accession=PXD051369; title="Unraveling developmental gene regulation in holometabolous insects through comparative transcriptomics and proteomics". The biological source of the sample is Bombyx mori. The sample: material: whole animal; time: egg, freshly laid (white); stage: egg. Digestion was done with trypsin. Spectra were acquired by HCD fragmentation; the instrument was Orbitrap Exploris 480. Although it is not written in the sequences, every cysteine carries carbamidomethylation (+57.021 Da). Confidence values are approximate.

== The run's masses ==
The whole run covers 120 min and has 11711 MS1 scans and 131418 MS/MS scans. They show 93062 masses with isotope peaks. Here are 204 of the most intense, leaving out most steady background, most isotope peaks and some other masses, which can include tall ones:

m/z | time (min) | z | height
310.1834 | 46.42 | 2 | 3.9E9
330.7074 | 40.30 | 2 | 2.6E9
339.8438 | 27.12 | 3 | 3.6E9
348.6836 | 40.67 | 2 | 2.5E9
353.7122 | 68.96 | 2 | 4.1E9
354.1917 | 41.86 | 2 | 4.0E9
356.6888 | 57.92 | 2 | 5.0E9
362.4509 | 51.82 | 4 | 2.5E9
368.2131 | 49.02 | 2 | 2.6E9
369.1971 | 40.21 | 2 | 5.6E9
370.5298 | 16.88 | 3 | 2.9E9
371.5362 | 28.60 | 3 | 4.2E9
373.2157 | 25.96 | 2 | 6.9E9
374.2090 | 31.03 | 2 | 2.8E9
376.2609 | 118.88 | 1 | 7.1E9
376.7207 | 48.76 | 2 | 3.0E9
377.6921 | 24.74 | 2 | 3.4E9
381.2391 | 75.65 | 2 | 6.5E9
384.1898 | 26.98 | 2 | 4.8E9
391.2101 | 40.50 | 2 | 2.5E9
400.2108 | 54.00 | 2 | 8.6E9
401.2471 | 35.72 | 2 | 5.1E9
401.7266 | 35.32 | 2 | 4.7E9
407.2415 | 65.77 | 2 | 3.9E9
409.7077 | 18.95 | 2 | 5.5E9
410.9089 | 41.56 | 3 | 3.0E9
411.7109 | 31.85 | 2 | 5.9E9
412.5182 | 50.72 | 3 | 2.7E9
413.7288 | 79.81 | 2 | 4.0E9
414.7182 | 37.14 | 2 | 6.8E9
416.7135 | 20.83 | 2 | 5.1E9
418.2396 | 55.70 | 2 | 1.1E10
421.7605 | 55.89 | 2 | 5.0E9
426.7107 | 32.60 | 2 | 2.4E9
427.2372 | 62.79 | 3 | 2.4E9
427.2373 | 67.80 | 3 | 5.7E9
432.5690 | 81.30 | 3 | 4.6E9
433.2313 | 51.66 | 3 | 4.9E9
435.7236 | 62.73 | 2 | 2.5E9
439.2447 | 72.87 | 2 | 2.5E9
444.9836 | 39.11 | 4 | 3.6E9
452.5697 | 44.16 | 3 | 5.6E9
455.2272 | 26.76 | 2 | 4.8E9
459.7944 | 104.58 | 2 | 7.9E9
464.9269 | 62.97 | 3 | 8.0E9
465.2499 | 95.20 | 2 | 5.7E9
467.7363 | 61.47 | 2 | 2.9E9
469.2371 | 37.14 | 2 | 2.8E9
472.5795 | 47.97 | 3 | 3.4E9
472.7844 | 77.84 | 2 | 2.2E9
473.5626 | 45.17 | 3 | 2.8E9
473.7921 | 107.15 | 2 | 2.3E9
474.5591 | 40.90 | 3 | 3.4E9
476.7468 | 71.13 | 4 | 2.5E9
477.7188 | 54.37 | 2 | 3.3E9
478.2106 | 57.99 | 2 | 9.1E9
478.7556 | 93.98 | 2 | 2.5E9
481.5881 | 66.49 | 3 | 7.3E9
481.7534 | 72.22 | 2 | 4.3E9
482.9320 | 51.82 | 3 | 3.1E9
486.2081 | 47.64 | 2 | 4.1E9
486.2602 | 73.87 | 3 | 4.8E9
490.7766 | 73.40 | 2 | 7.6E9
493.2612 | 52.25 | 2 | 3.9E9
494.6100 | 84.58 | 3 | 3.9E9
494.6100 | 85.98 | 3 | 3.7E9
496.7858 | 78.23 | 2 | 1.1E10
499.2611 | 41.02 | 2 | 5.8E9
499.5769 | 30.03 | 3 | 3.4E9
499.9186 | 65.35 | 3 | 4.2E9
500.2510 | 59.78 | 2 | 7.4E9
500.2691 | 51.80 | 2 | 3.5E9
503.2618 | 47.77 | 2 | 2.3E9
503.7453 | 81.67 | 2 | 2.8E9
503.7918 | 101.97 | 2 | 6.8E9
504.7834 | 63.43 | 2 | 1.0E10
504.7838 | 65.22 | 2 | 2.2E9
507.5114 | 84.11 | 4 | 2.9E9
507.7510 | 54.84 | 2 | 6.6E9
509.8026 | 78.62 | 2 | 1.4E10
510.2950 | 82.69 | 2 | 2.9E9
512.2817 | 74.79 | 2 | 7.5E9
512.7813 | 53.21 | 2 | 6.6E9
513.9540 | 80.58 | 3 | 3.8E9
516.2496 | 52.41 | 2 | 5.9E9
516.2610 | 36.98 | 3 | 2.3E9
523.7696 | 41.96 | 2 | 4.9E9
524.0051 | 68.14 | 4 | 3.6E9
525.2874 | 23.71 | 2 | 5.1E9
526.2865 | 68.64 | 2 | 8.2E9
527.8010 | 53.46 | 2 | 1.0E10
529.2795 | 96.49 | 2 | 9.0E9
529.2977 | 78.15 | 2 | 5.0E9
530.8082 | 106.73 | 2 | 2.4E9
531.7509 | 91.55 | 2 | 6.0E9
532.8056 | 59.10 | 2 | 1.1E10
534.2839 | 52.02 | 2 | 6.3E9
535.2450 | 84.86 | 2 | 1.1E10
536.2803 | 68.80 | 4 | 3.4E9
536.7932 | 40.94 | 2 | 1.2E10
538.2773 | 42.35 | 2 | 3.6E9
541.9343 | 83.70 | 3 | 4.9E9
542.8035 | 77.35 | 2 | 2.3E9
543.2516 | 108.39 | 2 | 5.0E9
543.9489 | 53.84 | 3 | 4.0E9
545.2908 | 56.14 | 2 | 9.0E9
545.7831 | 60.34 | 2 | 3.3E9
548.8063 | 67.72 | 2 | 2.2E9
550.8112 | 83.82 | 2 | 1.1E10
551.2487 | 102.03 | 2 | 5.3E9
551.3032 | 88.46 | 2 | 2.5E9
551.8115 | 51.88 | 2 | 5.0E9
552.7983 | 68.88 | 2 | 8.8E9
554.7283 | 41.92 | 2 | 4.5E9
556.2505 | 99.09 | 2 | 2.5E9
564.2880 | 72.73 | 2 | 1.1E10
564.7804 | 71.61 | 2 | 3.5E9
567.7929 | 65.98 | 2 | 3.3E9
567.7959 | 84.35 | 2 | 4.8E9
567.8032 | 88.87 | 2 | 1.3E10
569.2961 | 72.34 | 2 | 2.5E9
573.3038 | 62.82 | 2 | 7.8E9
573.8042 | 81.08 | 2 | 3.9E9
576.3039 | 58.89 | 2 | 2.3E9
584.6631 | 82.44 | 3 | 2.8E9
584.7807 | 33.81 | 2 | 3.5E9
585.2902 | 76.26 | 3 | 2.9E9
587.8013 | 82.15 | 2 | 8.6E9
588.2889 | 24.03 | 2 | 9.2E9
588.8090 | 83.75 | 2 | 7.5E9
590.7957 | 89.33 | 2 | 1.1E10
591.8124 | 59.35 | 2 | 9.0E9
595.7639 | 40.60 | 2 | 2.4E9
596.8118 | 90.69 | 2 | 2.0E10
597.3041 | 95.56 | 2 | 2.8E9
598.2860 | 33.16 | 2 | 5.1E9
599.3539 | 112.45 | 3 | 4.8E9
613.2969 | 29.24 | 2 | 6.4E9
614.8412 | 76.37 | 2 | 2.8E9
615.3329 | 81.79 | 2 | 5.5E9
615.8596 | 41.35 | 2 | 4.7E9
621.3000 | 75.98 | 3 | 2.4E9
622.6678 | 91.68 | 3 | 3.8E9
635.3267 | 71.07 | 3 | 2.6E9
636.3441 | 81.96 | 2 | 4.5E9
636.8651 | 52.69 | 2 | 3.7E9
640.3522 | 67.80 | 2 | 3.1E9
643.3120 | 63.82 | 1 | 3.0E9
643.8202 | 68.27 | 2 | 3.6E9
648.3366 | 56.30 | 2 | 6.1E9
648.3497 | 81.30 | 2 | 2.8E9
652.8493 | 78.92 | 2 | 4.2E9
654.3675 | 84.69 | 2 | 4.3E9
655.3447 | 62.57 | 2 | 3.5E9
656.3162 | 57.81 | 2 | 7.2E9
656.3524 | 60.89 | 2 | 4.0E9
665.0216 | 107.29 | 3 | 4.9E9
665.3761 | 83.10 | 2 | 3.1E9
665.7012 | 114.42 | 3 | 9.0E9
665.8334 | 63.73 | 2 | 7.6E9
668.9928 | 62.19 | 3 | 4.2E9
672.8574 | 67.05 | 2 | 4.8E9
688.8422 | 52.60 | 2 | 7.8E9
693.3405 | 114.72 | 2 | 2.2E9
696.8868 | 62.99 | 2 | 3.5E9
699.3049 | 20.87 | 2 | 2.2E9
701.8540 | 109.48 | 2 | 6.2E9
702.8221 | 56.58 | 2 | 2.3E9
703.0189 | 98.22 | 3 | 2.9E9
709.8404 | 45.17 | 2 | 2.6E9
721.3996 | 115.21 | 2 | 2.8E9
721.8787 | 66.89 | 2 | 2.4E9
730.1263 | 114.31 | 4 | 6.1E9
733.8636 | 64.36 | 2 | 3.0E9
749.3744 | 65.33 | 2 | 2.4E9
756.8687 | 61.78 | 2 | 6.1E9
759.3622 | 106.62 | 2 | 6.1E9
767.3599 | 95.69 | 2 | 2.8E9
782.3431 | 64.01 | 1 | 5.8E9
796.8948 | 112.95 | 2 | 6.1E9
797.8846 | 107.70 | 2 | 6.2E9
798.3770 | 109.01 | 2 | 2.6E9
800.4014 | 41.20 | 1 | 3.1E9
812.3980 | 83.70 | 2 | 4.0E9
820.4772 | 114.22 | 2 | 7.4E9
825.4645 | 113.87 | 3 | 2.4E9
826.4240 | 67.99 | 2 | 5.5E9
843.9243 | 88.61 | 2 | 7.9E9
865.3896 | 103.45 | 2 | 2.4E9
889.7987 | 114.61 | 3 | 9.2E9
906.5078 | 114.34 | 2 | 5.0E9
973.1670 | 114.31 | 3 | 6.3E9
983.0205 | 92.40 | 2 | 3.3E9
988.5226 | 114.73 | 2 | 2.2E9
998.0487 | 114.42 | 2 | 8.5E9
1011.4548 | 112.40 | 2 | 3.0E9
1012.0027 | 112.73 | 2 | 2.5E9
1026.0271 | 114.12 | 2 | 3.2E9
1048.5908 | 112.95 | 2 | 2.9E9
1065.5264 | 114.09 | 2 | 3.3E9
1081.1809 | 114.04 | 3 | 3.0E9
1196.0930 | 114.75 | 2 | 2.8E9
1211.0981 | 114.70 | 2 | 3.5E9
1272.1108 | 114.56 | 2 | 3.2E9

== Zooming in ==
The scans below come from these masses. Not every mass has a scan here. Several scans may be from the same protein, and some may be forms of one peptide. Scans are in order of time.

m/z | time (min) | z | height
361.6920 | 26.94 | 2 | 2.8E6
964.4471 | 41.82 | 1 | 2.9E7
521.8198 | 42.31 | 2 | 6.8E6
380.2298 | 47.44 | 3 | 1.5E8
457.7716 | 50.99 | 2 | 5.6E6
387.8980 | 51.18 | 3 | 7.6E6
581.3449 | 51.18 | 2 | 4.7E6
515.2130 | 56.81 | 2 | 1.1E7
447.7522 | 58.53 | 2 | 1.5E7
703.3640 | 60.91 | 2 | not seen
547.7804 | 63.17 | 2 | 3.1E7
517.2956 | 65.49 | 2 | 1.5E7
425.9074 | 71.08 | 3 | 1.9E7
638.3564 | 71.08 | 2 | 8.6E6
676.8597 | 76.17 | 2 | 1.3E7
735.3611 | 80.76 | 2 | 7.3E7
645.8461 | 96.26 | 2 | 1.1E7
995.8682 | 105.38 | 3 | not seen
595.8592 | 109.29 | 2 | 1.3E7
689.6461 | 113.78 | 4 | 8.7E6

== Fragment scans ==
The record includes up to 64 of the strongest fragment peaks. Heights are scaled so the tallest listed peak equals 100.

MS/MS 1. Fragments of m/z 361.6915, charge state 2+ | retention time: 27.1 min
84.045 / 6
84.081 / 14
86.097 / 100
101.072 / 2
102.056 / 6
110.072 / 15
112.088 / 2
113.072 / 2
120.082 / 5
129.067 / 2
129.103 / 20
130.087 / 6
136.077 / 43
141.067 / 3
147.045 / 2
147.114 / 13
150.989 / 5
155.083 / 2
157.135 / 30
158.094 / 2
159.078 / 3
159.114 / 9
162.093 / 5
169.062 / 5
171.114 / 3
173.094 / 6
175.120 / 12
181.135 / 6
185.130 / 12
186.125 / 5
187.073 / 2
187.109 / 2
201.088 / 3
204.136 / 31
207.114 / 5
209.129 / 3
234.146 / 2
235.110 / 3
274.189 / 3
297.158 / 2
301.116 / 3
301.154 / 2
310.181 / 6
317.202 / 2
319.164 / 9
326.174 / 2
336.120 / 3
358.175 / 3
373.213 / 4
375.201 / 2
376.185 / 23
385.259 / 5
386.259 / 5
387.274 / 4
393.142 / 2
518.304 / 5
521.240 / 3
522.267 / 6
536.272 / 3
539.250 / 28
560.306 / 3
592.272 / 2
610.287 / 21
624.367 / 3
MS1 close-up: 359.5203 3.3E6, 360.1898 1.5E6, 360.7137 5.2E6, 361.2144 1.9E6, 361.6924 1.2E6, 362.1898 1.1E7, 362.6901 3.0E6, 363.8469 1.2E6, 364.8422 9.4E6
Assigned peaks: nothing assigned
Candidate sequences: no peptide assigned

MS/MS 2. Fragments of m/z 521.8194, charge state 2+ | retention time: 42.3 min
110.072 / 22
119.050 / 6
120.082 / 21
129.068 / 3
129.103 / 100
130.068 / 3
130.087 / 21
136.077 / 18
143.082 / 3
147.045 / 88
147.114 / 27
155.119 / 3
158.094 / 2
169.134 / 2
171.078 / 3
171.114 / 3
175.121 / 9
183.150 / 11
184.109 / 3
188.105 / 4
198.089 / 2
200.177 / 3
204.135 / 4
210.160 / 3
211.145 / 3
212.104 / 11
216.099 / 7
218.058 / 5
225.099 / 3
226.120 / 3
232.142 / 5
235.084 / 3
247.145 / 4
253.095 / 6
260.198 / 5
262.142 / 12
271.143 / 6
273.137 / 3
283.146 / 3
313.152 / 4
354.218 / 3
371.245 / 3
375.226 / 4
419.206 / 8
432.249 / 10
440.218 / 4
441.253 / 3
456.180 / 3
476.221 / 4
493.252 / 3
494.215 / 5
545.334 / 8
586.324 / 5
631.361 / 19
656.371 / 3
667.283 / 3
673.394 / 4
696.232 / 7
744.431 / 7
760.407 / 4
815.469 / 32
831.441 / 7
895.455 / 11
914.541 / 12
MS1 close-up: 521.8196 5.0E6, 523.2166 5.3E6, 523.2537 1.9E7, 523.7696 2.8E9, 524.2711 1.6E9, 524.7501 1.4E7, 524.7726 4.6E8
Assigned peaks:
y1	147.114
y2	262.142
y3	375.226
y4	432.249
y5	545.334
y6	673.394
y7	744.431
y8	815.469
y9	914.541
y1-18	129.103
y1-17	130.087
y6-17	656.371
b2-18	210.160
b2-17	211.145
a2	200.177
internal AAQ	271.143
Candidate sequences:
1. KVAAQLGLDK - high
Protein: HIT domain-containing protein (693069, A0A8R2C9G6)

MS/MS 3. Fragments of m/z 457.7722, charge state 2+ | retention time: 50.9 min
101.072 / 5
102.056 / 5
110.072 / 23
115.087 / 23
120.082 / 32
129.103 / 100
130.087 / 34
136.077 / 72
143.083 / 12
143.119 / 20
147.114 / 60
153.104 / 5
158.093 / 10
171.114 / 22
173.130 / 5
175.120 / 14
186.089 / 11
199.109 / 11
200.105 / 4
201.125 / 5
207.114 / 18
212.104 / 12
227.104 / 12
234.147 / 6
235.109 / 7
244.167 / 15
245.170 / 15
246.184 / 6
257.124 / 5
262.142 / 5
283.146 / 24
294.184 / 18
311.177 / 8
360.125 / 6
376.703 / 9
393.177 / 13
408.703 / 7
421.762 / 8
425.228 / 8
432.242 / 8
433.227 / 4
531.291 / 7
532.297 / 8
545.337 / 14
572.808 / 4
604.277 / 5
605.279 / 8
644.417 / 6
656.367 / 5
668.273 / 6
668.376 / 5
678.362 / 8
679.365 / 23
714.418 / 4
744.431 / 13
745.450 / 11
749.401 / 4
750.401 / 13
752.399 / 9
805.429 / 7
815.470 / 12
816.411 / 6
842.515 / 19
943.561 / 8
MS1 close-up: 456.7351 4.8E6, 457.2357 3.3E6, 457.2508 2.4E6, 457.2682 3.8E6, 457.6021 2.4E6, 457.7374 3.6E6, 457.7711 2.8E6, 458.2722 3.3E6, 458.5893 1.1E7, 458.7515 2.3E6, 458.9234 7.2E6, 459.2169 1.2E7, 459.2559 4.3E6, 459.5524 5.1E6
Against scan 2, the neutral mass is about 128.09 Da lighter. Shared peaks include scan 2's y1, y2, y5, y7 and y8.
Assigned peaks:
y1	147.114
y2	262.142
y5	545.337
y7	744.431
y8	815.470
b2	171.114
y1-18	129.103
y1-17	130.087
y6-17	656.367
b2-18	153.104
a2	143.119
immonium Q	101.072
Candidate sequences:
1. VAAQLGLDK - high
Protein: HIT domain-containing protein (693069, A0A8R2C9G6)

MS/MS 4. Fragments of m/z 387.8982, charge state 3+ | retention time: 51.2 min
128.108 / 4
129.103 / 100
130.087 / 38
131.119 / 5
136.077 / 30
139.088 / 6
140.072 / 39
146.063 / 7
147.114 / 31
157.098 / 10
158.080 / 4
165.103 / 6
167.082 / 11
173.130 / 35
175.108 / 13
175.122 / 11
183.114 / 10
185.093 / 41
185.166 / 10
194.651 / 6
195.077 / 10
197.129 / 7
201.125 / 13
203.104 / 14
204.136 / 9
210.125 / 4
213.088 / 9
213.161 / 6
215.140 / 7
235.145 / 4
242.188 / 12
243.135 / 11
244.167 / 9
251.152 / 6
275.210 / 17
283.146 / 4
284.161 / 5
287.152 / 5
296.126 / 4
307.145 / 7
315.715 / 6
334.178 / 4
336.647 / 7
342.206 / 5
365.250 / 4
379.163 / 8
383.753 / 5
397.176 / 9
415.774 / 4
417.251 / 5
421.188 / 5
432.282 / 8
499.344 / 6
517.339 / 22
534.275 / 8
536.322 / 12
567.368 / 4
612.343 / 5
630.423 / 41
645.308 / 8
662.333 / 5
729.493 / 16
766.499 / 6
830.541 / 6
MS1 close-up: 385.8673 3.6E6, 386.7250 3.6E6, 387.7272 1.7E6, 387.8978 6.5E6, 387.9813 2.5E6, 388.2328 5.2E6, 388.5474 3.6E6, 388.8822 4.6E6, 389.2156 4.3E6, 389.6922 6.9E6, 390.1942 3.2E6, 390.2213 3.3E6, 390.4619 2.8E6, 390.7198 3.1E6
Assigned peaks:
y1	147.114
y2	275.210
y3^2	194.651
y4	517.339
y5	630.423
y5^2	315.715
y6	729.493
y6^2	365.250
y7	830.541
y7^2	415.774
y1-18	129.103
y1-17	130.087
b2-18	213.088
a2	203.104
internal VLE	342.206
Candidate sequences:
1. ETTTVLELKK - high
Protein: Elongin-B (A0A8R2AK94)

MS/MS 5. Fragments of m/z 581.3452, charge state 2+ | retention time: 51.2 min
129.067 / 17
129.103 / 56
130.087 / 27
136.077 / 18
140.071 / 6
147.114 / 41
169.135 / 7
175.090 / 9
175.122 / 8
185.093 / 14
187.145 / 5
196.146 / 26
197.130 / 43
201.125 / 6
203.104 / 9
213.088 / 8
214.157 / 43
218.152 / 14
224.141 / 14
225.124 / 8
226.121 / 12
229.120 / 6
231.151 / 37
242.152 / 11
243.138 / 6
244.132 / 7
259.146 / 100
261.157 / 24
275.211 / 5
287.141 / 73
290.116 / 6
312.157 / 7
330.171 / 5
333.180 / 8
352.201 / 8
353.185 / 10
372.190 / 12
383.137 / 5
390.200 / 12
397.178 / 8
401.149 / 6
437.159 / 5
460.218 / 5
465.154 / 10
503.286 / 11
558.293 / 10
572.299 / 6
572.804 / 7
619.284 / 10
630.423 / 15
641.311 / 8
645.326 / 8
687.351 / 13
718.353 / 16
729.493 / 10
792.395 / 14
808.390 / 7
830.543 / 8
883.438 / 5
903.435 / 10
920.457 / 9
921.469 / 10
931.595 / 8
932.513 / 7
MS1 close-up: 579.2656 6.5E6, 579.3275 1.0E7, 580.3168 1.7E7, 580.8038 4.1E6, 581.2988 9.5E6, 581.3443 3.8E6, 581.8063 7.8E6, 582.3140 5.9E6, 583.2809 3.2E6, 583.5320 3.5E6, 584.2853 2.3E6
The same neutral mass as scan 4, in a different charge state and at about the same time. The peaks in common include that scan's y1, y2, y5, y6 and y7.
Assigned peaks:
y1	147.114
y2	275.211
y5	630.423
y6	729.493
y7	830.543
y8	931.595
y1-18	129.103
y1-17	130.087
b2-18	213.088
a2	203.104
Candidate sequences:
1. ETTTVLELKK - fairly high
Protein: Elongin-B (A0A8R2AK94)

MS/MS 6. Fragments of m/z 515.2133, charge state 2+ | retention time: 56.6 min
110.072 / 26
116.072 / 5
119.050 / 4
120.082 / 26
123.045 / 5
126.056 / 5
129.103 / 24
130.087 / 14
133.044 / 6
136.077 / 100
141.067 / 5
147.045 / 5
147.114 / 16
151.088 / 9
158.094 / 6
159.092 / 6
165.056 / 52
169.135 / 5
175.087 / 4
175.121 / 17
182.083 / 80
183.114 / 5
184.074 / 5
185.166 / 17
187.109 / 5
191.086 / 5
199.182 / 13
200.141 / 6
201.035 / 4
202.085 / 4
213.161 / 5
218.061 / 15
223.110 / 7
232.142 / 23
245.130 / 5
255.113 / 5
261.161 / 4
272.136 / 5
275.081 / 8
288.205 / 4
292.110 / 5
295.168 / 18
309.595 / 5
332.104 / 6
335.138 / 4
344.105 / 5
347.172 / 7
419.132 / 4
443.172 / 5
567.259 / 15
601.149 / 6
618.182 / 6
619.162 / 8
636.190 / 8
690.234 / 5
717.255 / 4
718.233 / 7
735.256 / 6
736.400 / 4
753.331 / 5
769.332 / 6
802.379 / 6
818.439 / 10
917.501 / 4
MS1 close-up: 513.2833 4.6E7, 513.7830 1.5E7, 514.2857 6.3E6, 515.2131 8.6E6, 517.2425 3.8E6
Assigned peaks:
y1	182.083
y2	295.168
b2	218.061
b3	275.081
b6	636.190
b7	735.256
b6-18	618.182
b6-17	619.162
b7-18	717.255
b7-17	718.233
internal GCN	332.104
immonium C(cam)	133.044
immonium Y	136.077
Candidate sequences:
1. GCGCNSVIY - high
Protein: Chorion early B (BmCho-118, A0A0K2S3R0)

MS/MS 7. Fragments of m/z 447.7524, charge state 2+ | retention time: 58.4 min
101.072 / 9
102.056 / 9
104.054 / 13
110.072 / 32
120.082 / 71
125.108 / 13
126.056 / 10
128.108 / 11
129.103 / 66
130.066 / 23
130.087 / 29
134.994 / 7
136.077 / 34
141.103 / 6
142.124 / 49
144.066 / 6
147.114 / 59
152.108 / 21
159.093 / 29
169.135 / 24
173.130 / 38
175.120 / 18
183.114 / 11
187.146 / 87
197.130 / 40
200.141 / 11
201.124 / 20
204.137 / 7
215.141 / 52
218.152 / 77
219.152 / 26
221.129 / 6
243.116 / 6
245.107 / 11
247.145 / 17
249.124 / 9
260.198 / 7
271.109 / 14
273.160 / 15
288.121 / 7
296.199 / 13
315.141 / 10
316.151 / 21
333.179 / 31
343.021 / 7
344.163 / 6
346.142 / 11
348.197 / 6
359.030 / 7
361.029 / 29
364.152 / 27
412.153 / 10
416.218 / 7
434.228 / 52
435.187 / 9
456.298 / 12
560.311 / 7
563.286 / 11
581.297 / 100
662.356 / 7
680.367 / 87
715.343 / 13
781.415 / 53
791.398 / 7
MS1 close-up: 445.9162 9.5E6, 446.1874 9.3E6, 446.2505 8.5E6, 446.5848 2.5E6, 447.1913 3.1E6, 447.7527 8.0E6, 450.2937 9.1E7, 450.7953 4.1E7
Assigned peaks:
y1	147.114
y2	218.152
y3	333.179
y4	434.228
y5	581.297
y6	680.367
y7	781.415
b2	215.141
y1-18	129.103
y1-17	130.087
y2-18	200.141
y2-17	201.124
y3-17	316.151
y4-18	416.218
y5-18	563.286
y6-18	662.356
b2-18	197.130
b3-18	296.199
a2	187.146
internal VF-28	219.152
internal FT-28	221.129
internal VF	247.145
internal FT	249.124
internal TDA	288.121
internal FTD-18	346.142
internal TVF	348.197
internal FTD	364.152
internal FTDA	435.187
immonium F	120.082
Candidate sequences:
1. LTVFTDAK - high
Protein: Elongin-B (A0A8R2AK94)

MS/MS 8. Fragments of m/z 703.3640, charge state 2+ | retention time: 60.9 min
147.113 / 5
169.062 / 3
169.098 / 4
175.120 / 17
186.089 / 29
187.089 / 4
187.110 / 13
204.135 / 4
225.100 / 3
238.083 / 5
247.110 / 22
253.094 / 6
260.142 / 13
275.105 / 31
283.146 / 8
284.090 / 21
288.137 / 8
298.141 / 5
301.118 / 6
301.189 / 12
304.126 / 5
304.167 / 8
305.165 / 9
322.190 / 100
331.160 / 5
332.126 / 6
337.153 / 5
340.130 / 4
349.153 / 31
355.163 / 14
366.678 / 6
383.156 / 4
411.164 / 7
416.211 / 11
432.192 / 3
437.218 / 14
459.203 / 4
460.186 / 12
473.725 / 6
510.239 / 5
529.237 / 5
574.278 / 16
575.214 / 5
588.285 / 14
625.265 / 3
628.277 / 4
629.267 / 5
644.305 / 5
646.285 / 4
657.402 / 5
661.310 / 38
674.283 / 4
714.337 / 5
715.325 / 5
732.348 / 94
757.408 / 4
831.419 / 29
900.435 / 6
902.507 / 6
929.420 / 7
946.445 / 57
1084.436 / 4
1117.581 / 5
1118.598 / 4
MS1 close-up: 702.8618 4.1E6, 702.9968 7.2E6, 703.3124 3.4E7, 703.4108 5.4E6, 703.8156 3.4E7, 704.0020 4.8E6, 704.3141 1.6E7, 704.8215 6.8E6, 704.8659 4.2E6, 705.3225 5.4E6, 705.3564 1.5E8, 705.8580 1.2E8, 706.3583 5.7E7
Assigned peaks: nothing assigned
Candidate sequences: unassigned

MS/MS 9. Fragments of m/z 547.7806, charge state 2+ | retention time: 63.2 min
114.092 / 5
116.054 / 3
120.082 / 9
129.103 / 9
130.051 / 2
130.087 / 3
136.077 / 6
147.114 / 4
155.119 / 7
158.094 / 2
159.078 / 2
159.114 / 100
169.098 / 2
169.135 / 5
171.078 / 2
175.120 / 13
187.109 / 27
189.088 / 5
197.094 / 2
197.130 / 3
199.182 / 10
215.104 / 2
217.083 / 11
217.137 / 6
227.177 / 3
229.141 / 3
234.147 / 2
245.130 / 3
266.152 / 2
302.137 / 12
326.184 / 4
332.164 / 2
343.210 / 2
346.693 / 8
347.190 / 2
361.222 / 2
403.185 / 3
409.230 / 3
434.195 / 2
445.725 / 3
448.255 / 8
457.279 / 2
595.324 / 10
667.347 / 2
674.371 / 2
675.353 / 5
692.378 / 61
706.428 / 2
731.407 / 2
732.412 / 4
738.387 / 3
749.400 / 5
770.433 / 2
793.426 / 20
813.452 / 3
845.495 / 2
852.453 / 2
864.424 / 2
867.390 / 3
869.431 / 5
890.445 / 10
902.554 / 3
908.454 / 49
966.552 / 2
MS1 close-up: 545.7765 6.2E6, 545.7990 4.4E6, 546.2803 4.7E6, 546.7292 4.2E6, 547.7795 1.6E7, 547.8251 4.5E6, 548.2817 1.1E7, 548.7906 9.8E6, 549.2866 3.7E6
Assigned peaks:
y1	175.120
y3	361.222
y4	448.255
y5	595.324
y6	692.378
y6^2	346.693
y7	793.426
y8	908.454
b2	187.109
b3	302.137
b4	403.185
y1-17	158.094
y3-18	343.210
y6-18	674.371
y6-17	675.353
y8-18	890.445
y8-18^2	445.725
b2-18	169.098
a2	159.114
internal DT-28	189.088
internal VD	215.104
internal DT	217.083
internal PF-28	217.137
internal PF	245.130
internal PFS	332.164
immonium F	120.082
Candidate sequences:
1. SVDTPFSSVR - high
Protein: Putative cuticle protein (BmorCPF, C0H6C3)

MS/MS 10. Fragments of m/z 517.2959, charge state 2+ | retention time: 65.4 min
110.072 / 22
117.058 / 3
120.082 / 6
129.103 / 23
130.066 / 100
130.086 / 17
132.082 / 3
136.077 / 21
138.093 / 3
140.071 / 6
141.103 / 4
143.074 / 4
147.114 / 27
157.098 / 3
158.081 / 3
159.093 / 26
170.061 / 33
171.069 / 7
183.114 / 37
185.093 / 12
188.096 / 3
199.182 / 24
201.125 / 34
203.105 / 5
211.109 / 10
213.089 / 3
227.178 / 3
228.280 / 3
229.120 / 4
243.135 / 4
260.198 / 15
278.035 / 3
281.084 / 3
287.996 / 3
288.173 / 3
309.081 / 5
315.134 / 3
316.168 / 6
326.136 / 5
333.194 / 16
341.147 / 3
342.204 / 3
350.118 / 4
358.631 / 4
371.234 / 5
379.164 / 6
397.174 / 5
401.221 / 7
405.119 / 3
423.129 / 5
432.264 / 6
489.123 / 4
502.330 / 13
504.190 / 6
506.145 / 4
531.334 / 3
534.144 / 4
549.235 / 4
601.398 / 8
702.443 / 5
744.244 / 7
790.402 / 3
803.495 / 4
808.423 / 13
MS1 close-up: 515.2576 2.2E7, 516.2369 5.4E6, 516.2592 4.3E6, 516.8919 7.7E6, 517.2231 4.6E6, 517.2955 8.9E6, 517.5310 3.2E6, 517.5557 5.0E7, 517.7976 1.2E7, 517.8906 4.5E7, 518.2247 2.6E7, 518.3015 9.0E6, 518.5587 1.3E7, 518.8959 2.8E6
Compared with scan 4, this peptide measures about 128.10 Da lighter. Shared peaks include that scan's y1. Shifted by that mass: scan 4's y5 to 502.330 (y4 here), y6 to 601.398 (y5 here), y7 to 702.443 (y6 here).
Assigned peaks:
y1	147.114
y2	260.198
y4	502.330
y5	601.398
y6	702.443
y7	803.495
y1-18	129.103
y1-17	130.086
y3-18	371.234
b2-18	213.089
a2	203.105
Candidate sequences:
1. ETTTVLELK - high
Protein: Elongin-B (A0A8R2AK94)

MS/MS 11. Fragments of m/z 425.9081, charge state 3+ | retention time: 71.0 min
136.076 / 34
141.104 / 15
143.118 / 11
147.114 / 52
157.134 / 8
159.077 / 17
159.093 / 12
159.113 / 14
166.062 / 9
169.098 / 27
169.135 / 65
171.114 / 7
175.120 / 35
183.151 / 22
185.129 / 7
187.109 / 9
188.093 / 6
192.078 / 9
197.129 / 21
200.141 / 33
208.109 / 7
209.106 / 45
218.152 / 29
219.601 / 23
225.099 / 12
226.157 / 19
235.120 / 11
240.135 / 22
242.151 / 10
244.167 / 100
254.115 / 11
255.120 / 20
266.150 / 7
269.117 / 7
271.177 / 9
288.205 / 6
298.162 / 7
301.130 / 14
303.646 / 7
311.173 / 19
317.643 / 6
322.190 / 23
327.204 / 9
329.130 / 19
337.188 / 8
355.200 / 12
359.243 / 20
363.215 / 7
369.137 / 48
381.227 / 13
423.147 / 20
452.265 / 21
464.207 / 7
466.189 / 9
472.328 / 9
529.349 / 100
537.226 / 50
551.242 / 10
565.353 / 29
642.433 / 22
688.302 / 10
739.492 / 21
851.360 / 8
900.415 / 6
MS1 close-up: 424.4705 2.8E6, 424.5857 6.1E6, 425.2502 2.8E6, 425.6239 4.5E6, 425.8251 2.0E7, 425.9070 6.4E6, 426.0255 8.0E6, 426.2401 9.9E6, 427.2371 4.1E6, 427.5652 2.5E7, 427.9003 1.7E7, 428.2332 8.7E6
Assigned peaks:
y1	175.120
y2	288.205
y3	359.243
y4	472.328
y5	529.349
y6	642.433
y7	739.492
b2	209.106
b3	369.137
b4	466.189
b5	537.226
b5^2	269.117
b6^2	317.643
y2-17	271.177
internal GLA	242.151
internal PAP	266.150
internal CPA	329.130
Candidate sequences:
1. AHCPAPIGLALR - high
Protein: Elongin-B (A0A8R2AK94)

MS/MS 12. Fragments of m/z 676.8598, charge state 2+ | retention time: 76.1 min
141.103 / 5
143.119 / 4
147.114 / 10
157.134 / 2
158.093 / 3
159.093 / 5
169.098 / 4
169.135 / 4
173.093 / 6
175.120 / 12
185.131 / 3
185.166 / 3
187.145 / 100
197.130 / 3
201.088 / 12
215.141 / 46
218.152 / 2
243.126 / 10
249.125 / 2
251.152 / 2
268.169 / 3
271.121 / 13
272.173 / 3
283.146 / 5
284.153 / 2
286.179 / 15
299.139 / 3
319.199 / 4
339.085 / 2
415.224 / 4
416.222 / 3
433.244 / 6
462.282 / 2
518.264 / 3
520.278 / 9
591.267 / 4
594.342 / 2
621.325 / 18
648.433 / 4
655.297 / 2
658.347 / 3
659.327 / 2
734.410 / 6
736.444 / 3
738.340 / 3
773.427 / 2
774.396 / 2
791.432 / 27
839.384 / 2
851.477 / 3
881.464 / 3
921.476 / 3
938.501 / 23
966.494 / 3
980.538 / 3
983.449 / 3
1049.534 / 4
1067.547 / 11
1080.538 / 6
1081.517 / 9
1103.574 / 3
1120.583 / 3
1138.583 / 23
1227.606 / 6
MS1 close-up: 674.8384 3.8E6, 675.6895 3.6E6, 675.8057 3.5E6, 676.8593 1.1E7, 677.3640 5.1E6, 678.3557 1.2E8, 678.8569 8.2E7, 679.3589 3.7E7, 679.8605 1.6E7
Assigned peaks:
y1	147.114
y2	218.152
y3	319.199
y4	433.244
y5	520.278
y6	621.325
y7	734.410
y8	791.432
y9	938.501
y10	1067.547
y11	1138.583
b2	215.141
b3	286.179
b4	415.224
y8-18	773.427
y9-17	921.476
y10-18	1049.534
b2-18	197.130
b3-18	268.169
a2	187.145
internal LA-28	157.134
internal TA	173.093
internal LA	185.131
internal AE	201.088
Candidate sequences:
1. TLAEFGLTSNTAK - high
Protein: Elongin-B (A0A8R2AK94)

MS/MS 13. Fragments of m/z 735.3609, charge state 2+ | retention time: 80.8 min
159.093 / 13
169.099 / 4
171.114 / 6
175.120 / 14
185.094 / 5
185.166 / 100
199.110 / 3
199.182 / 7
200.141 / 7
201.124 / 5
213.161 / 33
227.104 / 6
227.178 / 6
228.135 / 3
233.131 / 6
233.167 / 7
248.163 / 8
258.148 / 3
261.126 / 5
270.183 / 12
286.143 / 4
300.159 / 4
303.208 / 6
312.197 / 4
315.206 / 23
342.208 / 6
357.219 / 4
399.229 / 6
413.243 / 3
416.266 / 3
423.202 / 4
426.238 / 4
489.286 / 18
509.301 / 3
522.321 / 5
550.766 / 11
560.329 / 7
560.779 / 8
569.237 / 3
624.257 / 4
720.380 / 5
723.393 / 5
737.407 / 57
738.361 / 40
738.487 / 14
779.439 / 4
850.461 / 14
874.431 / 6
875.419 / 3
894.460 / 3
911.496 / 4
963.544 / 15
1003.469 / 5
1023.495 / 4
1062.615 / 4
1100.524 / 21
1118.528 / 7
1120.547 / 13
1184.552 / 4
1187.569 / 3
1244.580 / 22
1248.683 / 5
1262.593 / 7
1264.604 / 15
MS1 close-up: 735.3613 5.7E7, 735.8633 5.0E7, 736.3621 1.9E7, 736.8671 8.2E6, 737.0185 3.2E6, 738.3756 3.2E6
Assigned peaks: nothing assigned
Candidate sequences: none found

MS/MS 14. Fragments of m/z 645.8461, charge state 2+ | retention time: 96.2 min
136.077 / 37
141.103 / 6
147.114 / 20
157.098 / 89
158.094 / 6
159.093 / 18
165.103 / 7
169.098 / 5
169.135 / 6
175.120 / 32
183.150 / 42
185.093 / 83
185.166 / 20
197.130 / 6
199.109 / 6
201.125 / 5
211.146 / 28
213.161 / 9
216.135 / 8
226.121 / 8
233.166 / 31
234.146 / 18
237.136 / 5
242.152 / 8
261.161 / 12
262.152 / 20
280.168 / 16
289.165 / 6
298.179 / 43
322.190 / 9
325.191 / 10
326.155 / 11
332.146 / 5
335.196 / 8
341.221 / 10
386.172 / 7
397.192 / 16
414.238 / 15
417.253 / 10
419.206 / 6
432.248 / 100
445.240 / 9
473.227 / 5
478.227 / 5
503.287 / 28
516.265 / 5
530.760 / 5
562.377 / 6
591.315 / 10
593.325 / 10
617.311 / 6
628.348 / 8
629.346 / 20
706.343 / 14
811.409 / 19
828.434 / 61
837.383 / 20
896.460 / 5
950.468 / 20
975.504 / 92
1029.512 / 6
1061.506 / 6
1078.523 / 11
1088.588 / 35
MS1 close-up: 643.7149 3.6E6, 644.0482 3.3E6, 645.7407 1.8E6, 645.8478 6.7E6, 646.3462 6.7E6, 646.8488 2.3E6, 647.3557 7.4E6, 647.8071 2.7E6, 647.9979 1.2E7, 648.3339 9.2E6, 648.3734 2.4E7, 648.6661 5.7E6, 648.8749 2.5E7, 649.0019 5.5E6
Assigned peaks:
y1	175.120
y2	262.152
y4	478.227
y5	591.315
y6	706.343
y7	837.383
y8	950.468
y9	1078.523
b2	213.161
b3	341.221
y1-17	158.094
y9-17	1061.506
y9-18^2	530.760
a2	185.166
Candidate sequences:
1. VLQLMDLTDSR - high
Protein: Importin N-terminal domain-containing protein (A0A8R2M7R3)

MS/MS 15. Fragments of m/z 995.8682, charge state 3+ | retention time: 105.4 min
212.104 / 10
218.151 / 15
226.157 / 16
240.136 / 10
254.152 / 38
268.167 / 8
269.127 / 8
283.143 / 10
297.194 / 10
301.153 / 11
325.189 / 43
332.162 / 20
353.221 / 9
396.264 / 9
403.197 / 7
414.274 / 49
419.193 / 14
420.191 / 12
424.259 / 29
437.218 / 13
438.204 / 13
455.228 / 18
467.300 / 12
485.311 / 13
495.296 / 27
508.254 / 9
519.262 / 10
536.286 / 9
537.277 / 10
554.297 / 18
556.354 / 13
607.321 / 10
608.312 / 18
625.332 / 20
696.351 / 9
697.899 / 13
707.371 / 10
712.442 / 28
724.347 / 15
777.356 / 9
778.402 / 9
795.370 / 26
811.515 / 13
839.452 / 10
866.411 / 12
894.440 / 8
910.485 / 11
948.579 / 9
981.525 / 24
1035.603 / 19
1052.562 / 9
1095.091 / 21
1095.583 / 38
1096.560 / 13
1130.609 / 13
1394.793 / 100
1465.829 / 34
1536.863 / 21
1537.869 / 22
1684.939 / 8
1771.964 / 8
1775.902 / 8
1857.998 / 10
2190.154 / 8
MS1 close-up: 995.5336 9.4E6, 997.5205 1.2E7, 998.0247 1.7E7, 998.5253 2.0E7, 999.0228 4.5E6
Assigned peaks:
y2	218.151
y4	414.274
y5	485.311
y6	556.354
y8	712.442
y9	811.515
y10	948.579
y11	1035.603
y14	1394.793
y14^2	697.899
y15	1465.829
y16	1536.863
y19	1857.998
y22^2	1095.091
y23^2	1130.609
b3	301.153
b5	455.228
b6	554.297
b7	625.332
y4-18	396.264
b3-18	283.143
b5-18	437.218
b5-17	438.204
b6-18	536.286
b7-18	607.321
b7-17	608.312
b8-17	707.371
internal NP	212.104
internal APA	240.136
internal PGV	254.152
internal VAP	268.167
internal NPG	269.127
internal PGVA	325.189
internal PAY	332.162
internal PAYS	419.193
internal PGVAV	424.259
internal PGVAVA	495.296
y16 M+1	1537.869
Candidate sequences:
1. VSNPGVAVAPAYSSFAAPYVSHVGVAAPVAK as its M+2 isotope - high
Protein: Putative cuticle protein (BmorCPF, C0H6C3)

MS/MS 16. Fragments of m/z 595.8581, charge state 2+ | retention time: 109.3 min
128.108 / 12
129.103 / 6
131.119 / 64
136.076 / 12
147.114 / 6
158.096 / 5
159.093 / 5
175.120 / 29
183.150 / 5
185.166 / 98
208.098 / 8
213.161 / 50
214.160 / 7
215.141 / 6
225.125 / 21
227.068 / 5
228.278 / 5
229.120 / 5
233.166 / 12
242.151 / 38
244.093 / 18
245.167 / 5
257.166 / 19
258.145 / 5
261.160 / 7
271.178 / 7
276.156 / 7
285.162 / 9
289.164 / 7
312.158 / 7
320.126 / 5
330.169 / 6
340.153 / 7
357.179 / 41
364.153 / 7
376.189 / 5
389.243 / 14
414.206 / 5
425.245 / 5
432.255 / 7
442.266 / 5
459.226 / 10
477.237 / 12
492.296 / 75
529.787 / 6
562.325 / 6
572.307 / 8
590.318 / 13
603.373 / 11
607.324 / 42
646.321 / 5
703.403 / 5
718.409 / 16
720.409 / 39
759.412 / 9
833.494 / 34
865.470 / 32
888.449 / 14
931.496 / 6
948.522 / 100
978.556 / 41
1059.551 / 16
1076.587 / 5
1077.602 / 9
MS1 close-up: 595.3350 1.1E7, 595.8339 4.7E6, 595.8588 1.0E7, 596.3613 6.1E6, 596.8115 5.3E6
Assigned peaks:
y1	147.114
y2	276.156
y3	389.243
y5	603.373
y6	718.409
y7	865.470
y8	978.556
b2	213.161
y1-18	129.103
y2-18	258.145
a2	185.166
internal DTL-18	312.158
internal DTL	330.169
internal FDT	364.153
internal LFD	376.189
internal LFDT	477.237
Candidate sequences:
1. IVLFDTLIEK - high
Protein: CAAX prenyl protease (101739205, A0A8R2AMI0)
Likely also present: LQDLLDGFIR, 2+, precursor 595.33. Ions: y1 175.120, b2 242.151, b3 357.179, y4 492.296, y5 607.324, y6 720.409, y7 833.494, y8 948.522, y9 1076.587

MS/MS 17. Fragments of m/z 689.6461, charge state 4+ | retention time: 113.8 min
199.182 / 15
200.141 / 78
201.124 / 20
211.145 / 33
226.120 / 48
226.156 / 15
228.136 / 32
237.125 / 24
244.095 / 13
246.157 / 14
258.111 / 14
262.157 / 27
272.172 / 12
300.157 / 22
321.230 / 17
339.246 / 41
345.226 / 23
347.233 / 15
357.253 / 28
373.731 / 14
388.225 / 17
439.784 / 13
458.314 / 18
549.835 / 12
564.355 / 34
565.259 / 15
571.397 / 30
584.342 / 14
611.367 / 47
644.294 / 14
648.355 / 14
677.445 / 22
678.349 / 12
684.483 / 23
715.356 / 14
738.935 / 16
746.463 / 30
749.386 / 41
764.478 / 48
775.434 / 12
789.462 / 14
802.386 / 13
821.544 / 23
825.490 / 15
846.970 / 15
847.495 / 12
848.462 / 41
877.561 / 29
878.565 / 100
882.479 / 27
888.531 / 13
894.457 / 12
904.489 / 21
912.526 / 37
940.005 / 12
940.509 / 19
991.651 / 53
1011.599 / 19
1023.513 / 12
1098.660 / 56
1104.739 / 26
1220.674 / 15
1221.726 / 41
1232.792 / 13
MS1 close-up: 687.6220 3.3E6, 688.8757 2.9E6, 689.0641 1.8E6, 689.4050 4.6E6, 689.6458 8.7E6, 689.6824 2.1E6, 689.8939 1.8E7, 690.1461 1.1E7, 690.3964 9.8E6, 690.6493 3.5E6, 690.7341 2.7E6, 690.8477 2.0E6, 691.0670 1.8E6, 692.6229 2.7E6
Assigned peaks:
y2	246.157
y3	345.226
y4	458.314
y5	571.397
y6	684.483
y7	821.544
y8	878.565
y8^2	439.784
y9	991.651
y10	1104.739
y11	1232.792
y13^2	738.935
y14^2	789.462
y15^2	846.970
y16^2	904.489
y17^2	940.005
b2	226.156
b3	339.246
b5	564.355
b6	677.445
b7	764.478
b8	877.561
b3-18	321.230
b7-18	746.463
b7-18^2	373.731
internal LAD	300.157
y17^2 M+1	940.509
Candidate sequences:
1. KPIPQLSLADDTDEQLLGHLLIVAR - high
Protein: HIT domain-containing protein (693069, A0A8R2C9G6)

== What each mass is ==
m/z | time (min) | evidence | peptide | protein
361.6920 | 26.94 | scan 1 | unassigned | -
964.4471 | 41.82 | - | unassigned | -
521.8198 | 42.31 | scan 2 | KVAAQLGLDK | HIT domain-containing protein (A0A8R2C9G6)
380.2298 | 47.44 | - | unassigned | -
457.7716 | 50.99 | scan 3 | VAAQLGLDK | HIT domain-containing protein (A0A8R2C9G6)
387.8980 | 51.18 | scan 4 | ETTTVLELKK | Elongin-B (A0A8R2AK94)
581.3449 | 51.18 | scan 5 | ETTTVLELKK | Elongin-B (A0A8R2AK94)
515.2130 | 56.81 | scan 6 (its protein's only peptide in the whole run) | GCGCNSVIY | BmCho-118 (rests on one peptide)
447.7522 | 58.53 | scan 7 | LTVFTDAK | Elongin-B (A0A8R2AK94)
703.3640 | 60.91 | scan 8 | unassigned | -
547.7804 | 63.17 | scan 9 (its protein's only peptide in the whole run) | SVDTPFSSVR | BmorCPF (rests on one peptide)
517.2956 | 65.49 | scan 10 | ETTTVLELK | Elongin-B (A0A8R2AK94)
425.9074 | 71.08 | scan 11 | AHCPAPIGLALR | Elongin-B (A0A8R2AK94)
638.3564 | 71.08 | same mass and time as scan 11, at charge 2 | AHCPAPIGLALR | Elongin-B (A0A8R2AK94)
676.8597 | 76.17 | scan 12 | TLAEFGLTSNTAK | Elongin-B (A0A8R2AK94)
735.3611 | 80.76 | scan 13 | unassigned | -
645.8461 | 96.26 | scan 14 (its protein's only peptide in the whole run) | VLQLMDLTDSR | Importin N-terminal domain-containing protein (A0A8R2M7R3) (rests on one peptide)
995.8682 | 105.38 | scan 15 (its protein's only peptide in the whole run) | VSNPGVAVAPAYSSFAAPYVSHVGVAAPVAK as its M+2 isotope | BmorCPF (rests on one peptide)
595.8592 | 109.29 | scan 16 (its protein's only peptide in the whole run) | IVLFDTLIEK | CAAX prenyl protease (A0A8R2AMI0) (rests on one peptide)
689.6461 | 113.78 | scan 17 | KPIPQLSLADDTDEQLLGHLLIVAR | HIT domain-containing protein (A0A8R2C9G6)

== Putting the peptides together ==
- Scans 2, 3 and 17: 3 peptides of HIT domain-containing protein (693069, A0A8R2C9G6). These scans cover residues 59-93 of its 128 residues.
- Scans 4, 5, 7, 10, 11 and 12: 5 peptides of Elongin-B (A0A8R2AK94). These scans cover residues 12-29 and 57-81 of its 119 residues.
- Scans 9 and 15: 2 peptides of Putative cuticle protein (BmorCPF, C0H6C3). These scans cover residues 67-76 and 82-112 of its 145 residues.